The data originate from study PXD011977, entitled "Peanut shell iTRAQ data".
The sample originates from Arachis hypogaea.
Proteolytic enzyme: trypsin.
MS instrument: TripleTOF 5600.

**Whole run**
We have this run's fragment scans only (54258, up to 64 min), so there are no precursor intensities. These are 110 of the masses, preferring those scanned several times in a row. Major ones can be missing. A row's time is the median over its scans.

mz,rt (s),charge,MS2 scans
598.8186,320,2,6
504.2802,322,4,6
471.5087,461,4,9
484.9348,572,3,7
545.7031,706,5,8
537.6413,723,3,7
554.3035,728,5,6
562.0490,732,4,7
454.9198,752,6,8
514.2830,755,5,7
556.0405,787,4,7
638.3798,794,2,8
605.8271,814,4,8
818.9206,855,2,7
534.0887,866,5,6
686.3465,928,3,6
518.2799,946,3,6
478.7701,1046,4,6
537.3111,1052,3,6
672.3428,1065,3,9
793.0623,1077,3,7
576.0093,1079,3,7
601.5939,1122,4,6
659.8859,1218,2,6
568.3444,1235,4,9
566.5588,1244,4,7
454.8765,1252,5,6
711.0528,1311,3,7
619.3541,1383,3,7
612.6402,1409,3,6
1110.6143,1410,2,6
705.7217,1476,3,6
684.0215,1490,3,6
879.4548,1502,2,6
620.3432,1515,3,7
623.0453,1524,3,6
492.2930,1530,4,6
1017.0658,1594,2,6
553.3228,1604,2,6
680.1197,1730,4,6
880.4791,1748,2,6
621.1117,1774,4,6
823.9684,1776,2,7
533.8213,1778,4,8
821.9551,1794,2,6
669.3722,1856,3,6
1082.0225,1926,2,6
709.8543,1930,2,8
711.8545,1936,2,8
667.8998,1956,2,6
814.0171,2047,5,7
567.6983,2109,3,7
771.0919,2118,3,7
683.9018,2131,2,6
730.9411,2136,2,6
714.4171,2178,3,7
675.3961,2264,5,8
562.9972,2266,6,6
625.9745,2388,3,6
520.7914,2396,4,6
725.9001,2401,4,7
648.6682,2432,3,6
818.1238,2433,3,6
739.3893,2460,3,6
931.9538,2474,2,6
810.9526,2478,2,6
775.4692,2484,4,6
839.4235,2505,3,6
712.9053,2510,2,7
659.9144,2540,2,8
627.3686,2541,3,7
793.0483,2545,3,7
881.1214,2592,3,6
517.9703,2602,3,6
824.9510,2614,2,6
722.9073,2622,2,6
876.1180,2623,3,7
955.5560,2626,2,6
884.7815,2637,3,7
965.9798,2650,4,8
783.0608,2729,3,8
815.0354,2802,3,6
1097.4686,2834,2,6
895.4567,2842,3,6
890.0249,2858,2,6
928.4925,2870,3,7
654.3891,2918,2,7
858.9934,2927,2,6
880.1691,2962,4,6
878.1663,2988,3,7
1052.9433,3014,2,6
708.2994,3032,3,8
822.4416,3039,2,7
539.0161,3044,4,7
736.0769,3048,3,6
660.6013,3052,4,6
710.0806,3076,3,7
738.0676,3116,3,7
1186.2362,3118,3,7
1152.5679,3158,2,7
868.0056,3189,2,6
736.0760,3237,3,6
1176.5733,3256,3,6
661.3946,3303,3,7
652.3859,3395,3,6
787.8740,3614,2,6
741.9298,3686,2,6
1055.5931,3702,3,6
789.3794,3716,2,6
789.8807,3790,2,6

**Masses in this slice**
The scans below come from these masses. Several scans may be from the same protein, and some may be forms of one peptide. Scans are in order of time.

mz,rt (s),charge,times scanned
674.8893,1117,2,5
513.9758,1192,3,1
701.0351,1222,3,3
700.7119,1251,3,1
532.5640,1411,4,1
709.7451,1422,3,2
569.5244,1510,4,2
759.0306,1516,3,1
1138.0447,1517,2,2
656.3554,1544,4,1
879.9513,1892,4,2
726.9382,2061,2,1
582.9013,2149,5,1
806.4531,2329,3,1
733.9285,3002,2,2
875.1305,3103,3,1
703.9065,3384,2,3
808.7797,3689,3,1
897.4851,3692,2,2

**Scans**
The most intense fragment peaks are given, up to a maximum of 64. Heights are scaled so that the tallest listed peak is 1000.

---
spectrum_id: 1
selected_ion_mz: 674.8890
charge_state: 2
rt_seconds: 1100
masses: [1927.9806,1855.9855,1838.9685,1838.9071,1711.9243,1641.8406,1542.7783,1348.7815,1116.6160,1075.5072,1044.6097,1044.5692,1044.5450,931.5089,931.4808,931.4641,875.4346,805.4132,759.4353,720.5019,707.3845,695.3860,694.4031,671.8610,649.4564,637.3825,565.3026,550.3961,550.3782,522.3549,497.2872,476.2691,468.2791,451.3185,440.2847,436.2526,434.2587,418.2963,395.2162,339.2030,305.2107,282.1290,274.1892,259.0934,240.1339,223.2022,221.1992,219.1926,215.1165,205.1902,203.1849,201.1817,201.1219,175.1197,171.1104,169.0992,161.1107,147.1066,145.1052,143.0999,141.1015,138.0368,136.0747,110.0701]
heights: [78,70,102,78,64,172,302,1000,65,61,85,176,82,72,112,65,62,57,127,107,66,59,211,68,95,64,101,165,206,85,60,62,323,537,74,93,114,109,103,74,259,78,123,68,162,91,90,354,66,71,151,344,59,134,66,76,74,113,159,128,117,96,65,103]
Candidates, best first: {"[iTRAQ8plex]-IGDATALEVR": 0.90}
From: beta-glucosidase (Ahy_B07g088346, A0A444YE88)
Fragment assignments:
- parent, 1348.78
- whole tag, 305.21
- y1, 175.12
- y7, 759.44
- y2, 274.19
- y9, 931.48
- b1, 418.30

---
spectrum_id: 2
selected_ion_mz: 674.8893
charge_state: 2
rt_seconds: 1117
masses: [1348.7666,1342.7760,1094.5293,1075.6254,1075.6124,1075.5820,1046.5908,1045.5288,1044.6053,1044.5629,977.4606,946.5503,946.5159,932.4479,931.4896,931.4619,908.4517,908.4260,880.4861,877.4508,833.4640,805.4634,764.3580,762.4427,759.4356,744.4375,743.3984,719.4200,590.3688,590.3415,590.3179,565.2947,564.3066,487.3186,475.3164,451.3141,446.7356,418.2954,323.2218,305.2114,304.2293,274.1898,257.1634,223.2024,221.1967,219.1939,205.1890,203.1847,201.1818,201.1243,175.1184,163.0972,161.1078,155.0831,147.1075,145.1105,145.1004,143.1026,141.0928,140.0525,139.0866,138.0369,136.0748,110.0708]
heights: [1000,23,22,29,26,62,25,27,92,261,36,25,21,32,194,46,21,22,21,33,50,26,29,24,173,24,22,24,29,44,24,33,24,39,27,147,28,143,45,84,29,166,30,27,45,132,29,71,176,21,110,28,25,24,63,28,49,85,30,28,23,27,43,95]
The same precursor as scan 1 and at about the same time. Recurring here: that scan's b1, y1, y2, y7 and y9.
Candidates, best first: {"[iTRAQ8plex]-IGDATALEVR": 0.99}
From: beta-glucosidase (Ahy_B07g088346, A0A444YE88)
Fragment assignments:
- parent, 1348.77
- y9, 931.49
- y7, 759.44
- y2, 274.19
- b1, 418.30
- y1, 175.12
- whole tag, 305.21
- b8, 1075.58
- b6, 833.46
- b3, 590.34
- y2-NH3, 257.16
- b2, 475.32
- b7, 946.55

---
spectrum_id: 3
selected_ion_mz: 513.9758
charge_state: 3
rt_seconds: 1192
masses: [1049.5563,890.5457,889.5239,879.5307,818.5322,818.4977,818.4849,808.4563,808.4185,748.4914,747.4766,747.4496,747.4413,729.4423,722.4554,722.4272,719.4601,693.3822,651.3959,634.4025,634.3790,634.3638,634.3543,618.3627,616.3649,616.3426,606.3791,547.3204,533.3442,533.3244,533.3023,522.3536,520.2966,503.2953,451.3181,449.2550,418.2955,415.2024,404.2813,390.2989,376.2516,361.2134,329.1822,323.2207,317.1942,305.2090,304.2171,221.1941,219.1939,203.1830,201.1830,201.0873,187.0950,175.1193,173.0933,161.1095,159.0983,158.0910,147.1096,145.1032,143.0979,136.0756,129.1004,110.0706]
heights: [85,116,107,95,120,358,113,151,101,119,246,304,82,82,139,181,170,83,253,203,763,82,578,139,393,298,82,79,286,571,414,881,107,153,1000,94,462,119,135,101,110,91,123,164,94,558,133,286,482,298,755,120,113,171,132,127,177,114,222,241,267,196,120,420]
Candidates, best first: {"[iTRAQ8plex]-LDTLAAEAK[iTRAQ8plex]": 0.99}
From: Succinate dehydrogenase subunit 6, mitochondrial (Ahy_B04g070785, A0A444ZJ86)
Fragment assignments:
- y1, 451.32
- y2, 522.35
- b2, 533.32
- whole tag, 305.21
- b1, 418.30
- b3-H2O, 616.36
- b5, 818.50
- b4, 747.45
- y3, 651.40
- y4, 722.43
- a4, 719.46
- b6, 889.52
- a1, 390.30
- y3-H2O++, 317.19
- a3, 606.38
- b3, 634.36
- b4-H2O, 729.44

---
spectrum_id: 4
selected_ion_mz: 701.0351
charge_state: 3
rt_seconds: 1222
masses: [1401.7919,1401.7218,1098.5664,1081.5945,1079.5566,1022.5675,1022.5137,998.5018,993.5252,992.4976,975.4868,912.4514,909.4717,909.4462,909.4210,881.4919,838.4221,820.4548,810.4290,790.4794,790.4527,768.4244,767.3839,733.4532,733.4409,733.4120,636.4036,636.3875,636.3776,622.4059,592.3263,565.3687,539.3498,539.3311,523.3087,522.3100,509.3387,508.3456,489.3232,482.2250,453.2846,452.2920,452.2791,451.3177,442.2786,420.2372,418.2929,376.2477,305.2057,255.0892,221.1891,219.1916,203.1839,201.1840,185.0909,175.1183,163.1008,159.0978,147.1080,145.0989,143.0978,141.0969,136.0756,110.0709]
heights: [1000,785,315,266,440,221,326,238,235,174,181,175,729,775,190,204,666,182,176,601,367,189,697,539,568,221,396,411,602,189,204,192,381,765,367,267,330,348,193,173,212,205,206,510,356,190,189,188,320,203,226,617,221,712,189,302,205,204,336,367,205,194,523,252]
Candidates, best first: {"[iTRAQ8plex]-FAEDAALSSN[Deamidated]GPPPPAVR": 0.95}
From: ACT domain-containing protein (Ahy_A03g010705, A0A445DN93)
Fragment assignments:
- y5, 539.33
- b6, 909.47
- b4, 767.38
- b5, 838.42
- y7, 733.44
- y11, 1079.56
- y6, 636.39
- y8, 790.45
- b2, 523.31
- y4, 442.28
- y1, 175.12
- y5-NH3, 522.31
- b1, 452.28
- y10-NH3, 975.49
- a5, 810.43
- y10, 992.50

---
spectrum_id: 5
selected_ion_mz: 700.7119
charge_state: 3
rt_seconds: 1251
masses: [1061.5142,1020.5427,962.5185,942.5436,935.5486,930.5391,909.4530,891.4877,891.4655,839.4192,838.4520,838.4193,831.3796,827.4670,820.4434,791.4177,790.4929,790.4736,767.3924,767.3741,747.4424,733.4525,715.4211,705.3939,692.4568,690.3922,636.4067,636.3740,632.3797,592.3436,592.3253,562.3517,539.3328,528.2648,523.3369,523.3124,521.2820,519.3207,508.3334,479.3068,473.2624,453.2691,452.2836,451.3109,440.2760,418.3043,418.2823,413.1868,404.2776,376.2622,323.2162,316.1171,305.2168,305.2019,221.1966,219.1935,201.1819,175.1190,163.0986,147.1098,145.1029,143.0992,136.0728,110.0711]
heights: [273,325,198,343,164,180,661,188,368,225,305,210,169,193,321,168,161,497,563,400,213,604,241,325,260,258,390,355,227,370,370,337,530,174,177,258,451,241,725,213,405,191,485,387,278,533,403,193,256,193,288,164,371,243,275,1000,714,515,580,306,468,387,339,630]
Against scan 4, the neutral mass is about 0.97 Da lighter. The peaks in common include that scan's b1, b2, b4, b5, b6, y1, y5 and y6.
Candidates, best first: {"[iTRAQ8plex]-FAEDAALSSNGPPPPAVR": 0.90}
From: ACT domain-containing protein (Ahy_A03g010705, A0A445DN93)
Fragment assignments:
- b6, 909.45
- b4, 767.39
- y5, 539.33
- y1, 175.12
- b1, 452.28
- b6-H2O, 891.47
- y6, 636.37
- b2, 523.31
- b5 M+1, 839.42
- b5, 838.42

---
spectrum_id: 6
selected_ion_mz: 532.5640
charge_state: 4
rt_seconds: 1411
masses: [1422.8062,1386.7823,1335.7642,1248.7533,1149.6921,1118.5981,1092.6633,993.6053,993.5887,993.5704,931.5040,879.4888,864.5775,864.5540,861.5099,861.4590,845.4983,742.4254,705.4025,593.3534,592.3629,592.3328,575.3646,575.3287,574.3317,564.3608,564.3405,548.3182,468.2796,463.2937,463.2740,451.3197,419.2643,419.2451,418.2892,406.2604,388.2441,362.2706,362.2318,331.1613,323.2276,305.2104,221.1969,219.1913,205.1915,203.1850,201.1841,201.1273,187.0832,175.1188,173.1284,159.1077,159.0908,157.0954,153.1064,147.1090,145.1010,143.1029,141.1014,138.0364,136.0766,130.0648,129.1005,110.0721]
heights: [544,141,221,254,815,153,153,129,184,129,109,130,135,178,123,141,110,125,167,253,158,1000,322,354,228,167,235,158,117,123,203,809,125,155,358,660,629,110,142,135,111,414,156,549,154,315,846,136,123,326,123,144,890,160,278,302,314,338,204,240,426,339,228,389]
Candidates, best first: {"[iTRAQ8plex]-TWISSVGVESIGK[iTRAQ8plex]R": 0.99}
From: Ribulose bisphosphate carboxylase/oxygenase activase, chloroplastic (Ahy_A02g007075, A0A445EBQ2)
Fragment assignments:
- b2, 592.33
- imm. W, 159.09
- y8, 1149.69
- b1, 406.26
- y11, 1422.81
- whole tag, 305.21
- y1, 175.12
- y9, 1248.75
- a2, 564.34
- b2-H2O, 574.33
- y10, 1335.76
- y5, 864.55
- y7, 1092.66
- internal SSVG, 331.16
- b5, 879.49
- y6, 993.61
- y13++, 861.51

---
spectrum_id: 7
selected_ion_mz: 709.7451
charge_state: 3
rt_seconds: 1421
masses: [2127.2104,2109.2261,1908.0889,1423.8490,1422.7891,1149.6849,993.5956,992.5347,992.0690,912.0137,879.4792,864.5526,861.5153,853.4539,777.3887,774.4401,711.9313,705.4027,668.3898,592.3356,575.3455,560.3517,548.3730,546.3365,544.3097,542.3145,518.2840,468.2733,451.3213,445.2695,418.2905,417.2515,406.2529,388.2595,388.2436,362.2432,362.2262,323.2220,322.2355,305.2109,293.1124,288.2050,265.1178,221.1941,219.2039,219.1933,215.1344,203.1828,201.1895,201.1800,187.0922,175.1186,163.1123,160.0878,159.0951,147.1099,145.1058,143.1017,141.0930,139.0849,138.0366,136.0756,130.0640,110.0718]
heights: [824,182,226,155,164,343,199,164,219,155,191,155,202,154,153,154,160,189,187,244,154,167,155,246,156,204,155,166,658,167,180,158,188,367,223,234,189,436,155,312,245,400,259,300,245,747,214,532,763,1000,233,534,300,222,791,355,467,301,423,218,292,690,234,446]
Same neutral mass as scan 6, at another charge and at about the same time. Recurring here: that scan's b1, b2, b5, y1, y5, y6 and y8.
Candidates, best first: {"[iTRAQ8plex]-TWISSVGVESIGK[iTRAQ8plex]R": 0.90}
From: Ribulose bisphosphate carboxylase/oxygenase activase, chloroplastic (Ahy_A02g007075, A0A445EBQ2)
Fragment assignments:
- y1, 175.12
- y8, 1149.68
- whole tag, 305.21
- b2, 592.34
- y6, 993.60
- b5, 879.48
- b1, 406.25
- y10++, 668.39
- y5, 864.55
- b4-H2O, 774.44
- y8++, 575.35

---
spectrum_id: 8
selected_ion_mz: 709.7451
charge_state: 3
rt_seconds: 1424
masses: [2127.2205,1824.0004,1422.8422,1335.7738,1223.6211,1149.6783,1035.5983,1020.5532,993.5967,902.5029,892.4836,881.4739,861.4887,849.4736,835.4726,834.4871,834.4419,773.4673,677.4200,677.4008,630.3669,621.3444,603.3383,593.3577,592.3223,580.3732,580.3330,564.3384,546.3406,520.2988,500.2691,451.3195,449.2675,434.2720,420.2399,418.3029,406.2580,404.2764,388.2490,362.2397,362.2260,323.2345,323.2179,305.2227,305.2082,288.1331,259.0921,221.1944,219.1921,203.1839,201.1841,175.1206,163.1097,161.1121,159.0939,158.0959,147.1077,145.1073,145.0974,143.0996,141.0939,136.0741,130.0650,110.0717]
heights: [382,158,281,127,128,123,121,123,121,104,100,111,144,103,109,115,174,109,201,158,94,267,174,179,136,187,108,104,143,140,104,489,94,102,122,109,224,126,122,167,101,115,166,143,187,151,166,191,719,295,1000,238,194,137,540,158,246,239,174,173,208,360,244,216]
The same precursor as scan 7 and at about the same time. The peaks in common include scan 7's b1, y1, y6 and y8.
Candidates, best first: {"[iTRAQ8plex]-TWISSVGVESIGK[iTRAQ8plex]R": 0.99}
From: Ribulose bisphosphate carboxylase/oxygenase activase, chloroplastic (Ahy_A02g007075, A0A445EBQ2)
Fragment assignments:
- imm. W, 159.09
- parent, 2127.22
- y11, 1422.84
- y1, 175.12
- b1, 406.26
- a3, 677.42
- y13++, 861.49
- y10, 1335.77
- y8, 1149.68
- y6, 993.60
- b7, 1035.60
- a2, 564.34

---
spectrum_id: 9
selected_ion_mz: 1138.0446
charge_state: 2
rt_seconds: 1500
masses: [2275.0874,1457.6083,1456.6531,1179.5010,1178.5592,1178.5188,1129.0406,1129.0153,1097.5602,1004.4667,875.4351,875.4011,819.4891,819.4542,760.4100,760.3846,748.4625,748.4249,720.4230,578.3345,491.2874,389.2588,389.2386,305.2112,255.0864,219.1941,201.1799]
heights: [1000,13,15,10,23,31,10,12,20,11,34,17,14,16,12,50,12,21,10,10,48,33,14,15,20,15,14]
Candidates, best first: {"[iTRAQ8plex]-WSGLAYDTSDDQQDITR": 0.90}
From: Ribulose bisphosphate carboxylase/oxygenase activase, chloroplastic (Ahy_A02g007075, A0A445EBQ2)
Fragment assignments:
- y6, 760.38
- b1, 491.29
- y7, 875.44
- y10, 1178.52
- b4, 748.42
- b7, 1097.56
- b5, 819.45
- whole tag, 305.21
- parent-H2O++, 1129.04
- b2, 578.33

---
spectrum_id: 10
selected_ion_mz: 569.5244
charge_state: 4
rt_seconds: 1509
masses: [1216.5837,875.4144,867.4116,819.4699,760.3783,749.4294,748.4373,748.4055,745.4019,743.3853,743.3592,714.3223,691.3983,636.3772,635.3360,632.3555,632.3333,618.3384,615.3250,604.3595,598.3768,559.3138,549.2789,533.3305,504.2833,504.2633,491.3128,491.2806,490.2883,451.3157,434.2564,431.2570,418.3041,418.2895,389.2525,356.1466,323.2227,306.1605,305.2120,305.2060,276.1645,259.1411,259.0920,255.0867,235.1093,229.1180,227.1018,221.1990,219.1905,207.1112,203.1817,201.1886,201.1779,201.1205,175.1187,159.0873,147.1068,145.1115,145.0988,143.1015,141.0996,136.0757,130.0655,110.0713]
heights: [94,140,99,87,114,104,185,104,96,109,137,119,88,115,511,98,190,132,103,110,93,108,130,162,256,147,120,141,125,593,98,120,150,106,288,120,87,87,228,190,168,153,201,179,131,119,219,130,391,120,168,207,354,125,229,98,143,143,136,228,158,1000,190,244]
Candidates, best first: {"[iTRAQ8plex]-WSGLAYDTSDDQQDITR": 0.99}
From: Ribulose bisphosphate carboxylase/oxygenase activase, chloroplastic (Ahy_A02g007075, A0A445EBQ2)
Fragment assignments:
- imm. Y, 136.08
- b3, 635.34
- y3, 389.25
- y4, 504.28
- y1, 175.12
- whole tag, 305.21
- y5, 632.33
- b4, 748.44
- y2, 276.16
- y2-NH3, 259.14
- y7, 875.41
- y6-NH3, 743.36
- b5, 819.47

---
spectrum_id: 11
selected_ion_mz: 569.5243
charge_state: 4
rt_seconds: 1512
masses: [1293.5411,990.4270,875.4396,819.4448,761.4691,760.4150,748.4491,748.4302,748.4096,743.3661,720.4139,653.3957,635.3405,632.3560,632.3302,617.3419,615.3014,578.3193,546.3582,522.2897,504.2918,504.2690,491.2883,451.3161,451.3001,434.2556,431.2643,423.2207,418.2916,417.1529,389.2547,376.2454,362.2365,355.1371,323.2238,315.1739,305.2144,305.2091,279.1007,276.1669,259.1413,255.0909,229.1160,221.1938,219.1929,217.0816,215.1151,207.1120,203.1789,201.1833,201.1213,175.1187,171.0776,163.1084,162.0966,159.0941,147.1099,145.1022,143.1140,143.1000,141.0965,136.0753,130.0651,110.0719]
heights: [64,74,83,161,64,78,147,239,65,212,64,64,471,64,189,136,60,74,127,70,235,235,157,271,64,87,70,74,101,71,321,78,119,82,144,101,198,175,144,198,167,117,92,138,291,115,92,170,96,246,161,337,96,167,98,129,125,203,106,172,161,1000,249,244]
Same precursor as scan 10 and at about the same time. Shared peaks include that scan's b3, b4, y1, y2, y3 and y5.
Candidates, best first: {"[iTRAQ8plex]-WSGLAYDTSDDQQDITR": 0.99}
From: Ribulose bisphosphate carboxylase/oxygenase activase, chloroplastic (Ahy_A02g007075, A0A445EBQ2)
Fragment assignments:
- imm. Y, 136.08
- b3, 635.34
- y1, 175.12
- y3, 389.25
- b4, 748.43
- y4, 504.27
- y6-NH3, 743.37
- y2, 276.17
- y5, 632.33
- whole tag, 305.21
- y2-NH3, 259.14
- b5, 819.44
- b1, 491.29
- b3-H2O, 617.34
- imm. W, 159.09
- y8, 990.43
- b2, 578.32
- y11, 1293.54
- y5-NH3, 615.30

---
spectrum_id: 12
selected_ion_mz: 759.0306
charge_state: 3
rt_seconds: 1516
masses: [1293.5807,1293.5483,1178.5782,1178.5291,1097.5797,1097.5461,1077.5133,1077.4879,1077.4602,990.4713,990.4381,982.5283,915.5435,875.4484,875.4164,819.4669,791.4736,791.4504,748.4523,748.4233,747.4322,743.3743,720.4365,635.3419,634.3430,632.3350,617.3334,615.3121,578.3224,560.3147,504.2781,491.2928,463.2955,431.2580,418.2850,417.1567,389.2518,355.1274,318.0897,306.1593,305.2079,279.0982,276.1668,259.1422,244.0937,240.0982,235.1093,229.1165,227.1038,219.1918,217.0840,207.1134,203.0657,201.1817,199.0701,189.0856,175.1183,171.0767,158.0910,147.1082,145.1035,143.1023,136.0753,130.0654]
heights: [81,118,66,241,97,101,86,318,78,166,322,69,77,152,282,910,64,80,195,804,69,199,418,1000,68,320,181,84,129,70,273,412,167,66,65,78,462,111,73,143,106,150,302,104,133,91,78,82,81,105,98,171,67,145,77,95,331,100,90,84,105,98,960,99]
Same neutral mass as scan 10, at another charge and at about the same time. The peaks in common include that scan's b4, b5, y1, y2, y3, y4, y5 and y7.
Candidates, best first: {"[iTRAQ8plex]-WSGLAYDTSDDQQDITR": 0.99}
From: Ribulose bisphosphate carboxylase/oxygenase activase, chloroplastic (Ahy_A02g007075, A0A445EBQ2)
Fragment assignments:
- b3, 635.34
- imm. Y, 136.08
- b5, 819.47
- b4, 748.42
- y3, 389.25
- a4, 720.44
- b1, 491.29
- y1, 175.12
- y8, 990.44
- y5, 632.34
- y9, 1077.49
- y2, 276.17
- y7, 875.42
- y4, 504.28
- y10, 1178.53
- y6-NH3, 743.37
- b3-H2O, 617.33
- internal AY-CO, 207.11
- a1, 463.30
- internal YD, 279.10
- internal DQ, 244.09
- b2, 578.32
- y11, 1293.55
- y2-NH3, 259.14
- b7, 1097.55
- internal TS-H2O, 171.08
- internal TS, 189.09
- y1-NH3, 158.09
- y5-NH3, 615.31
- internal DI, 229.12
- internal AY, 235.11
- internal SDD, 318.09
- b2-H2O, 560.31
- b6, 982.53
- internal SD, 203.07
- a5, 791.47

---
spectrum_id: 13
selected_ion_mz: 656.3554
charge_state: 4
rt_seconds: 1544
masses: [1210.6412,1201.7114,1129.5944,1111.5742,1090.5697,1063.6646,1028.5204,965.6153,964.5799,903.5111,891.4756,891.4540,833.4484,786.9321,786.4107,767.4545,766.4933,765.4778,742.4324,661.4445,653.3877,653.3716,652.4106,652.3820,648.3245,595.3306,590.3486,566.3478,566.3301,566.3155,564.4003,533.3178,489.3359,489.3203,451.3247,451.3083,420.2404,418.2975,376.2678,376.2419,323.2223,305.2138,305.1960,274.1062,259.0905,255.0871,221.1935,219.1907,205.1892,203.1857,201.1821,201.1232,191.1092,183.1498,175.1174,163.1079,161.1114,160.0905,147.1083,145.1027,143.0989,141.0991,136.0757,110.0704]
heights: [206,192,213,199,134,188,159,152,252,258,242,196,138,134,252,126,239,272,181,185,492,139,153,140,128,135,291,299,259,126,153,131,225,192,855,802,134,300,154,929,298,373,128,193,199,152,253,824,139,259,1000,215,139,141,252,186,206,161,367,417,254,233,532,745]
Candidates, best first: {"[iTRAQ8plex]-AVDVSDHTVTLEVTGDLDK[iTRAQ8plex]": 0.90}
From: ACT domain-containing protein (Ahy_A03g010705, A0A445DN93)
Fragment assignments:
- y1, 451.32
- imm. H, 110.07
- whole tag, 305.21
- y2, 566.35
- b3, 590.35
- b12++, 786.41
- b6, 891.48
- b8, 1129.59
- b9-H2O, 1210.64
- b8-H2O, 1111.57
- b7, 1028.52

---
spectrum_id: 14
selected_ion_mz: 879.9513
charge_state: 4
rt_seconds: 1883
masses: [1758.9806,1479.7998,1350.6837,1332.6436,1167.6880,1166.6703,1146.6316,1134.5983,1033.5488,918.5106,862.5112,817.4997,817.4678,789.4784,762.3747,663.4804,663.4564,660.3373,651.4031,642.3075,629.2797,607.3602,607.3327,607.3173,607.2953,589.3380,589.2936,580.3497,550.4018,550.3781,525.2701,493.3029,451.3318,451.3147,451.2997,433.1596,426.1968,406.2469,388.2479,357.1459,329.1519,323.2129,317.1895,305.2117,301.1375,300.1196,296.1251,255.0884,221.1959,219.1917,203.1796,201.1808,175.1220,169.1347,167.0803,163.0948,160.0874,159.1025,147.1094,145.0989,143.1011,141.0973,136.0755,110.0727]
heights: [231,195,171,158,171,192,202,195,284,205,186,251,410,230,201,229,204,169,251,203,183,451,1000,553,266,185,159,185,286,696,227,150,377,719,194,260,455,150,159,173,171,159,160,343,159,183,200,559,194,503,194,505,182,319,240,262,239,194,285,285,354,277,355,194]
Candidates, best first: {"[iTRAQ8plex]-TSNPITN[Deamidated]TDTPVGGDVYPSEPSDGFIVK[iTRAQ8plex]": 0.90}
From: ACT domain-containing protein (Ahy_A03g010705, A0A445DN93)
Fragment assignments:
- b3, 607.33
- y1, 451.31
- y2, 550.38
- internal PVGGD, 426.20
- b5, 817.47
- imm. Y, 136.08
- whole tag, 305.21
- b7, 1033.55
- a5, 789.48
- y3, 663.48
- b6, 918.51
- b8, 1134.60
- y11, 1479.80
- y8, 1166.67
- internal PSD, 300.12
- b10, 1350.68
- b10-H2O, 1332.64

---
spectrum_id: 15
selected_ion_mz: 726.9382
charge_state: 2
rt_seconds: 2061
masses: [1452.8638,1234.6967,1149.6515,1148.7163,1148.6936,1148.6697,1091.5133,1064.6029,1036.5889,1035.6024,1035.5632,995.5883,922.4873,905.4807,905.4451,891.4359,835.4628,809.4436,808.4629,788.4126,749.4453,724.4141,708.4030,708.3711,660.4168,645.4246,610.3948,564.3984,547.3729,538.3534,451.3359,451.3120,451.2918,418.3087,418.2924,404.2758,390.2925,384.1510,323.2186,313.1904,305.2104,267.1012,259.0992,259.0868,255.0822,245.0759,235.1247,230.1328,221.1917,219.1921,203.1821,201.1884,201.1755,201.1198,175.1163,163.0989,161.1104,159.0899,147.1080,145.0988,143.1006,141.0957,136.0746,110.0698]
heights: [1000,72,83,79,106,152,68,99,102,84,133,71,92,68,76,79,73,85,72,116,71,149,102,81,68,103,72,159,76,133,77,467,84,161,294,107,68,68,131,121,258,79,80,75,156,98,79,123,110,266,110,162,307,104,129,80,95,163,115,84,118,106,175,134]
Candidates, best first: {"[iTRAQ8plex]-ILVDSYVALR": 0.90}
From: DNA replication licensing factor MCM6 (Ahy_A04g020726, A0A445DIN1)
Fragment assignments:
- parent, 1452.86
- b1, 418.29
- whole tag, 305.21
- imm. Y, 136.07
- y1, 175.12
- y6, 708.40
- y8, 922.49
- y9, 1035.60
- b6, 995.59
- a1, 390.29
- y8-NH3, 905.48

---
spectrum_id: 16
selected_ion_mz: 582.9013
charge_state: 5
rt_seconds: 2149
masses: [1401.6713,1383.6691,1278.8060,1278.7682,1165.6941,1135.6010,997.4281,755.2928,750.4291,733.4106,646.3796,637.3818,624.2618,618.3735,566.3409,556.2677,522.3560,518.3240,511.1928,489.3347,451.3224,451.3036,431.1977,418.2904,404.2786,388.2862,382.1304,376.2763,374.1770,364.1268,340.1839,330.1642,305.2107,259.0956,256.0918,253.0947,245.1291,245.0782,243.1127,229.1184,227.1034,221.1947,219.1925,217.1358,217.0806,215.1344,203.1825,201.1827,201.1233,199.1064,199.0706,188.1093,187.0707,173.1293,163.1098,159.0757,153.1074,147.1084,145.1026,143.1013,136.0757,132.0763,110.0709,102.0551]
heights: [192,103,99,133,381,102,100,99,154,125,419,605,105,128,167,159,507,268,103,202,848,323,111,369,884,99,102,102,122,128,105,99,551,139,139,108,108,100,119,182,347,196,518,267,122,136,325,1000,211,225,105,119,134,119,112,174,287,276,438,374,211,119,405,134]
Candidates, best first: none found

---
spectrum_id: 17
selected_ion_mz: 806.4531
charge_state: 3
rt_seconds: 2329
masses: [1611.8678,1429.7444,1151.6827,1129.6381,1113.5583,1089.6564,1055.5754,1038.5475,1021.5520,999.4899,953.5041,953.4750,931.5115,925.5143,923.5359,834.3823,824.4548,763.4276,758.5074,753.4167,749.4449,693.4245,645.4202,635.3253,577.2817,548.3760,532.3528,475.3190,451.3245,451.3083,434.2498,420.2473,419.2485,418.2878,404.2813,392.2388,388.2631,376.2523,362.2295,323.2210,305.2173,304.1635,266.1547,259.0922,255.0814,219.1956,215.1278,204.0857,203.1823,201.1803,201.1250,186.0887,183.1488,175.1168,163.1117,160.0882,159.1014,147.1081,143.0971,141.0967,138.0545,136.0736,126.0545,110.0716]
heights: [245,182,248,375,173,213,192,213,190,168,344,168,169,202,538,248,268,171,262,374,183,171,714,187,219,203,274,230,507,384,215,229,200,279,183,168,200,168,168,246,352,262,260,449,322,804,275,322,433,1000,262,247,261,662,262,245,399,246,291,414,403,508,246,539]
Candidates, best first: unknown

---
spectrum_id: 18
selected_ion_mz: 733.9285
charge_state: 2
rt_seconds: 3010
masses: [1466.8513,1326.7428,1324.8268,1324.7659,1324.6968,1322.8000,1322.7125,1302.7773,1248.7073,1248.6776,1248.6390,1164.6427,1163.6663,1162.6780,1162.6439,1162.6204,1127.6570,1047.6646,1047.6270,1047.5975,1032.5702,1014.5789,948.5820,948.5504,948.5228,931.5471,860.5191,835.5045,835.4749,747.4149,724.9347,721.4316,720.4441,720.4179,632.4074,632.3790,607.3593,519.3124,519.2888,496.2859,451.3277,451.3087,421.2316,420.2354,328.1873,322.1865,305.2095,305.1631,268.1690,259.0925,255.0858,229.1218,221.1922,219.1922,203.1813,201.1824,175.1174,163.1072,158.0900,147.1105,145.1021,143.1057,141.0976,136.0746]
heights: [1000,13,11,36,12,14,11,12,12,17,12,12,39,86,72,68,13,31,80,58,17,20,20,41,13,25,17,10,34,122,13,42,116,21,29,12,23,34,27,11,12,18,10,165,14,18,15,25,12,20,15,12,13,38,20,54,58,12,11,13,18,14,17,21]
Candidates, best first: {"[iTRAQ8plex]-DVLDIATIFR": 0.99}
From: ACT domain-containing protein (Ahy_A03g010705, A0A445DN93)
Fragment assignments:
- parent, 1466.85
- b1, 420.24
- b4, 747.41
- y6, 720.44
- y9, 1047.63
- y1, 175.12
- y8, 948.55
- b2, 519.31
- y7, 835.47
- b3, 632.41
- y4-NH3, 519.29
- b6, 931.55
- y2-NH3, 305.16
- y5, 607.36
- b7-H2O, 1014.58
- y2, 322.19
- b5, 860.52
- b7, 1032.57
- internal VLD, 328.19
- parent-H2O++, 724.93
- b8-H2O, 1127.66
- y1-NH3, 158.09

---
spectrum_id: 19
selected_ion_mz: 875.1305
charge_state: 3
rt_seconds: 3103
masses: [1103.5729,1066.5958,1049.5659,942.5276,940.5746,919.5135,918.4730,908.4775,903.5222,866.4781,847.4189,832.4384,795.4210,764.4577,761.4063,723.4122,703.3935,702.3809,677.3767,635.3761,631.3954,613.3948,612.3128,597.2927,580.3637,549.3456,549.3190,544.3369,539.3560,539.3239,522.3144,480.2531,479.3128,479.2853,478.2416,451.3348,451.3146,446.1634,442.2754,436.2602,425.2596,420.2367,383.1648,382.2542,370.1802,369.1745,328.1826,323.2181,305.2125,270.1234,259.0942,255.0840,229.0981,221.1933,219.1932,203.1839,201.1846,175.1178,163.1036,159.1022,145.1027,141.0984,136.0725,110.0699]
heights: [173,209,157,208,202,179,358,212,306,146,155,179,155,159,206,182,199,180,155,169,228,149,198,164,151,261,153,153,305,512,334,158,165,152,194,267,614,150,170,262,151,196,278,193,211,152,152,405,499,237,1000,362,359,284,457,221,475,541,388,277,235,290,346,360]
Candidates, best first: unassigned

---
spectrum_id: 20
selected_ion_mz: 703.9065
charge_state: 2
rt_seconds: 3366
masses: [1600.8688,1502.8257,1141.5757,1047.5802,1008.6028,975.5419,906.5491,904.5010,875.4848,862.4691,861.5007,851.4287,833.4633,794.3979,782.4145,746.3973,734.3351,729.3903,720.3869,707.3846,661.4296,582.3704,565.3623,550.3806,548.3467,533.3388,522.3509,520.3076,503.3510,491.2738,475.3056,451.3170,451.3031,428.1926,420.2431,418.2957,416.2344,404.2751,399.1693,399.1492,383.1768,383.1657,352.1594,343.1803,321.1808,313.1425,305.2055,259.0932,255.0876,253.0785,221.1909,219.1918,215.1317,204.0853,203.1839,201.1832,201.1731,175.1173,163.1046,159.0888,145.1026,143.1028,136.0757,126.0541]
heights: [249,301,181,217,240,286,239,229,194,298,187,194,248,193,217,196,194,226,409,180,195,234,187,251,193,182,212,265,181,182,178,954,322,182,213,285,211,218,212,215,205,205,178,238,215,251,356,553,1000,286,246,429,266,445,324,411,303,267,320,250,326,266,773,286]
Candidates, best first: unknown

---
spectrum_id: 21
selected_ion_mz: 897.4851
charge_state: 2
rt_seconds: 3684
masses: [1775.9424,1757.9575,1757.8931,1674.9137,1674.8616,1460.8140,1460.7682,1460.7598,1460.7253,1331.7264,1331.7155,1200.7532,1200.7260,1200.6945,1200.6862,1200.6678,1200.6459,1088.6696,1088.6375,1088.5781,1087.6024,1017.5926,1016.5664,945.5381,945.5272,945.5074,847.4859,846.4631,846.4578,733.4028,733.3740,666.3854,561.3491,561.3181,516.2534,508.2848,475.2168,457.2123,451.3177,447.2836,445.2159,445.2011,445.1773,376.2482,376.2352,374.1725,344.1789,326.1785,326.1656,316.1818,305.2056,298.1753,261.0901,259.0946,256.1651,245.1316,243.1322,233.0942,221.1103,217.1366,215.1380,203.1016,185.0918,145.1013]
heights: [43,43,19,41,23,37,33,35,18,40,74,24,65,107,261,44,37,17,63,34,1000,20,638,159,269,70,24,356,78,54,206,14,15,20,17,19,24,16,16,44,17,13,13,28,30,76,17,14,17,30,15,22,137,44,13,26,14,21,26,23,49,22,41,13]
Candidates, best first: {"[iTRAQ8plex]-AANGDIVAAIMELTT": 0.99}
From: NAC-A/B domain-containing protein (Ahy_B10g106287, A0A444XAE3)
Fragment assignments:
- b9, 1087.60
- b8, 1016.57
- b6, 846.46
- b7, 945.53
- b10, 1200.69
- b5, 733.37
- internal ME, 261.09
- internal IME, 374.17
- internal LT, 215.14
- b2, 447.28
- b14, 1674.91
- b11, 1331.73
- b12, 1460.77
- y3-H2O, 316.18
- b1, 376.25
- internal IM, 245.13
- y2, 221.11
- internal IM-CO, 217.14
- y2-H2O, 203.10
- internal ME-CO, 233.09
- internal ELT, 344.18
- internal EL, 243.13
- internal AAI, 256.17

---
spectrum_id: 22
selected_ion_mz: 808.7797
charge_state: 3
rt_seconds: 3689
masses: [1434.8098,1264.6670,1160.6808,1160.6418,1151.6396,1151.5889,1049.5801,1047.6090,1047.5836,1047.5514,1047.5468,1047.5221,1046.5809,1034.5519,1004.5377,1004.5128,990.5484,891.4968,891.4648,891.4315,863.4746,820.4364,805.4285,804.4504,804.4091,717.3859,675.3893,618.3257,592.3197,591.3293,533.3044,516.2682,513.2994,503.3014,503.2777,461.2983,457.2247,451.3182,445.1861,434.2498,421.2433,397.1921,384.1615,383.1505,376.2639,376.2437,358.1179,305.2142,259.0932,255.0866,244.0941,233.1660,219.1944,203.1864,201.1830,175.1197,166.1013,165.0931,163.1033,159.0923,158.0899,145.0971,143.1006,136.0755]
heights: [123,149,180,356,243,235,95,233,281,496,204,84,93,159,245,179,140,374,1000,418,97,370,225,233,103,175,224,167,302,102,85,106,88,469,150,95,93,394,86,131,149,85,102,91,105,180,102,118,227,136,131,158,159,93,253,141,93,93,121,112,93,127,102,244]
Candidates, best first: {"[iTRAQ8plex]-ASEIDAVGLIFLSSVDSQIR": 0.99}
From: Cell morphogenesis protein N-terminal domain-containing protein (Ahy_A10g047450, A0A445B2L5)
Fragment assignments:
- b6, 891.46
- b8, 1047.55
- y4, 503.30
- b5, 820.44
- b9, 1160.64
- b3, 592.32
- y9, 1004.54
- y10, 1151.59
- b1, 376.24
- y6, 717.39
- y5, 618.33
- y11, 1264.67
- y1, 175.12
- b7, 990.55
- y13, 1434.81
- whole tag, 305.21
- y7, 804.41
- a6, 863.47
- y1-NH3, 158.09

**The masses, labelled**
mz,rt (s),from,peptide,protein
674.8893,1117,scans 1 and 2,[iTRAQ8plex]-IGDATALEVR,beta-glucosidase (A0A444YE88)
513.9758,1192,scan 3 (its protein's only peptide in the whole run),[iTRAQ8plex]-LDTLAAEAK[iTRAQ8plex],"Succinate dehydrogenase subunit 6, mitochondrial (A0A444ZJ86) (rests on one peptide)"
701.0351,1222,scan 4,[iTRAQ8plex]-FAEDAALSSN[Deamidated]GPPPPAVR,ACT domain-containing protein (A0A445DN93)
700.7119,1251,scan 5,[iTRAQ8plex]-FAEDAALSSNGPPPPAVR,ACT domain-containing protein (A0A445DN93)
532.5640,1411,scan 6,[iTRAQ8plex]-TWISSVGVESIGK[iTRAQ8plex]R,"Ribulose bisphosphate carboxylase/oxygenase activase, chloroplastic (A0A445EBQ2)"
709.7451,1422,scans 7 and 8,[iTRAQ8plex]-TWISSVGVESIGK[iTRAQ8plex]R,"Ribulose bisphosphate carboxylase/oxygenase activase, chloroplastic (A0A445EBQ2)"
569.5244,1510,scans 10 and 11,[iTRAQ8plex]-WSGLAYDTSDDQQDITR,"Ribulose bisphosphate carboxylase/oxygenase activase, chloroplastic (A0A445EBQ2)"
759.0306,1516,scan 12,[iTRAQ8plex]-WSGLAYDTSDDQQDITR,"Ribulose bisphosphate carboxylase/oxygenase activase, chloroplastic (A0A445EBQ2)"
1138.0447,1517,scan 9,[iTRAQ8plex]-WSGLAYDTSDDQQDITR,"Ribulose bisphosphate carboxylase/oxygenase activase, chloroplastic (A0A445EBQ2)"
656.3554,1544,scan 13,[iTRAQ8plex]-AVDVSDHTVTLEVTGDLDK[iTRAQ8plex],ACT domain-containing protein (A0A445DN93)
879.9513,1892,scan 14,[iTRAQ8plex]-TSNPITN[Deamidated]TDTPVGGDVYPSEPSDGFIVK[iTRAQ8plex],ACT domain-containing protein (A0A445DN93)
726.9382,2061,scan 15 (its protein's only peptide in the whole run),[iTRAQ8plex]-ILVDSYVALR,DNA replication licensing factor MCM6 (A0A445DIN1) (rests on one peptide)
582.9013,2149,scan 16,unknown,-
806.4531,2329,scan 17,unknown,-
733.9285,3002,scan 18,[iTRAQ8plex]-DVLDIATIFR,ACT domain-containing protein (A0A445DN93)
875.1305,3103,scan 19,unknown,-
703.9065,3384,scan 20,unknown,-
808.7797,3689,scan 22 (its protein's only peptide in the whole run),[iTRAQ8plex]-ASEIDAVGLIFLSSVDSQIR,Cell morphogenesis protein N-terminal domain-containing protein (A0A445B2L5) (rests on one peptide)
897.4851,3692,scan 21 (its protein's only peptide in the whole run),[iTRAQ8plex]-AANGDIVAAIMELTT,NAC-A/B domain-containing protein (A0A444XAE3) (rests on one peptide)

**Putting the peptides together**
- Scans 4, 5, 13, 14 and 18: 4 peptides of ACT domain-containing protein (Ahy_A03g010705, A0A445DN93). These scans cover residues 59-76, 285-312, 430-439 and 442-460 of its 502 residues.
- Scans 6, 7, 8, 9, 10, 11 and 12: 2 peptides of Ribulose bisphosphate carboxylase/oxygenase activase, chloroplastic (Ahy_A02g007075, A0A445EBQ2). These scans cover residues 65-81 and 353-366 of its 468 residues.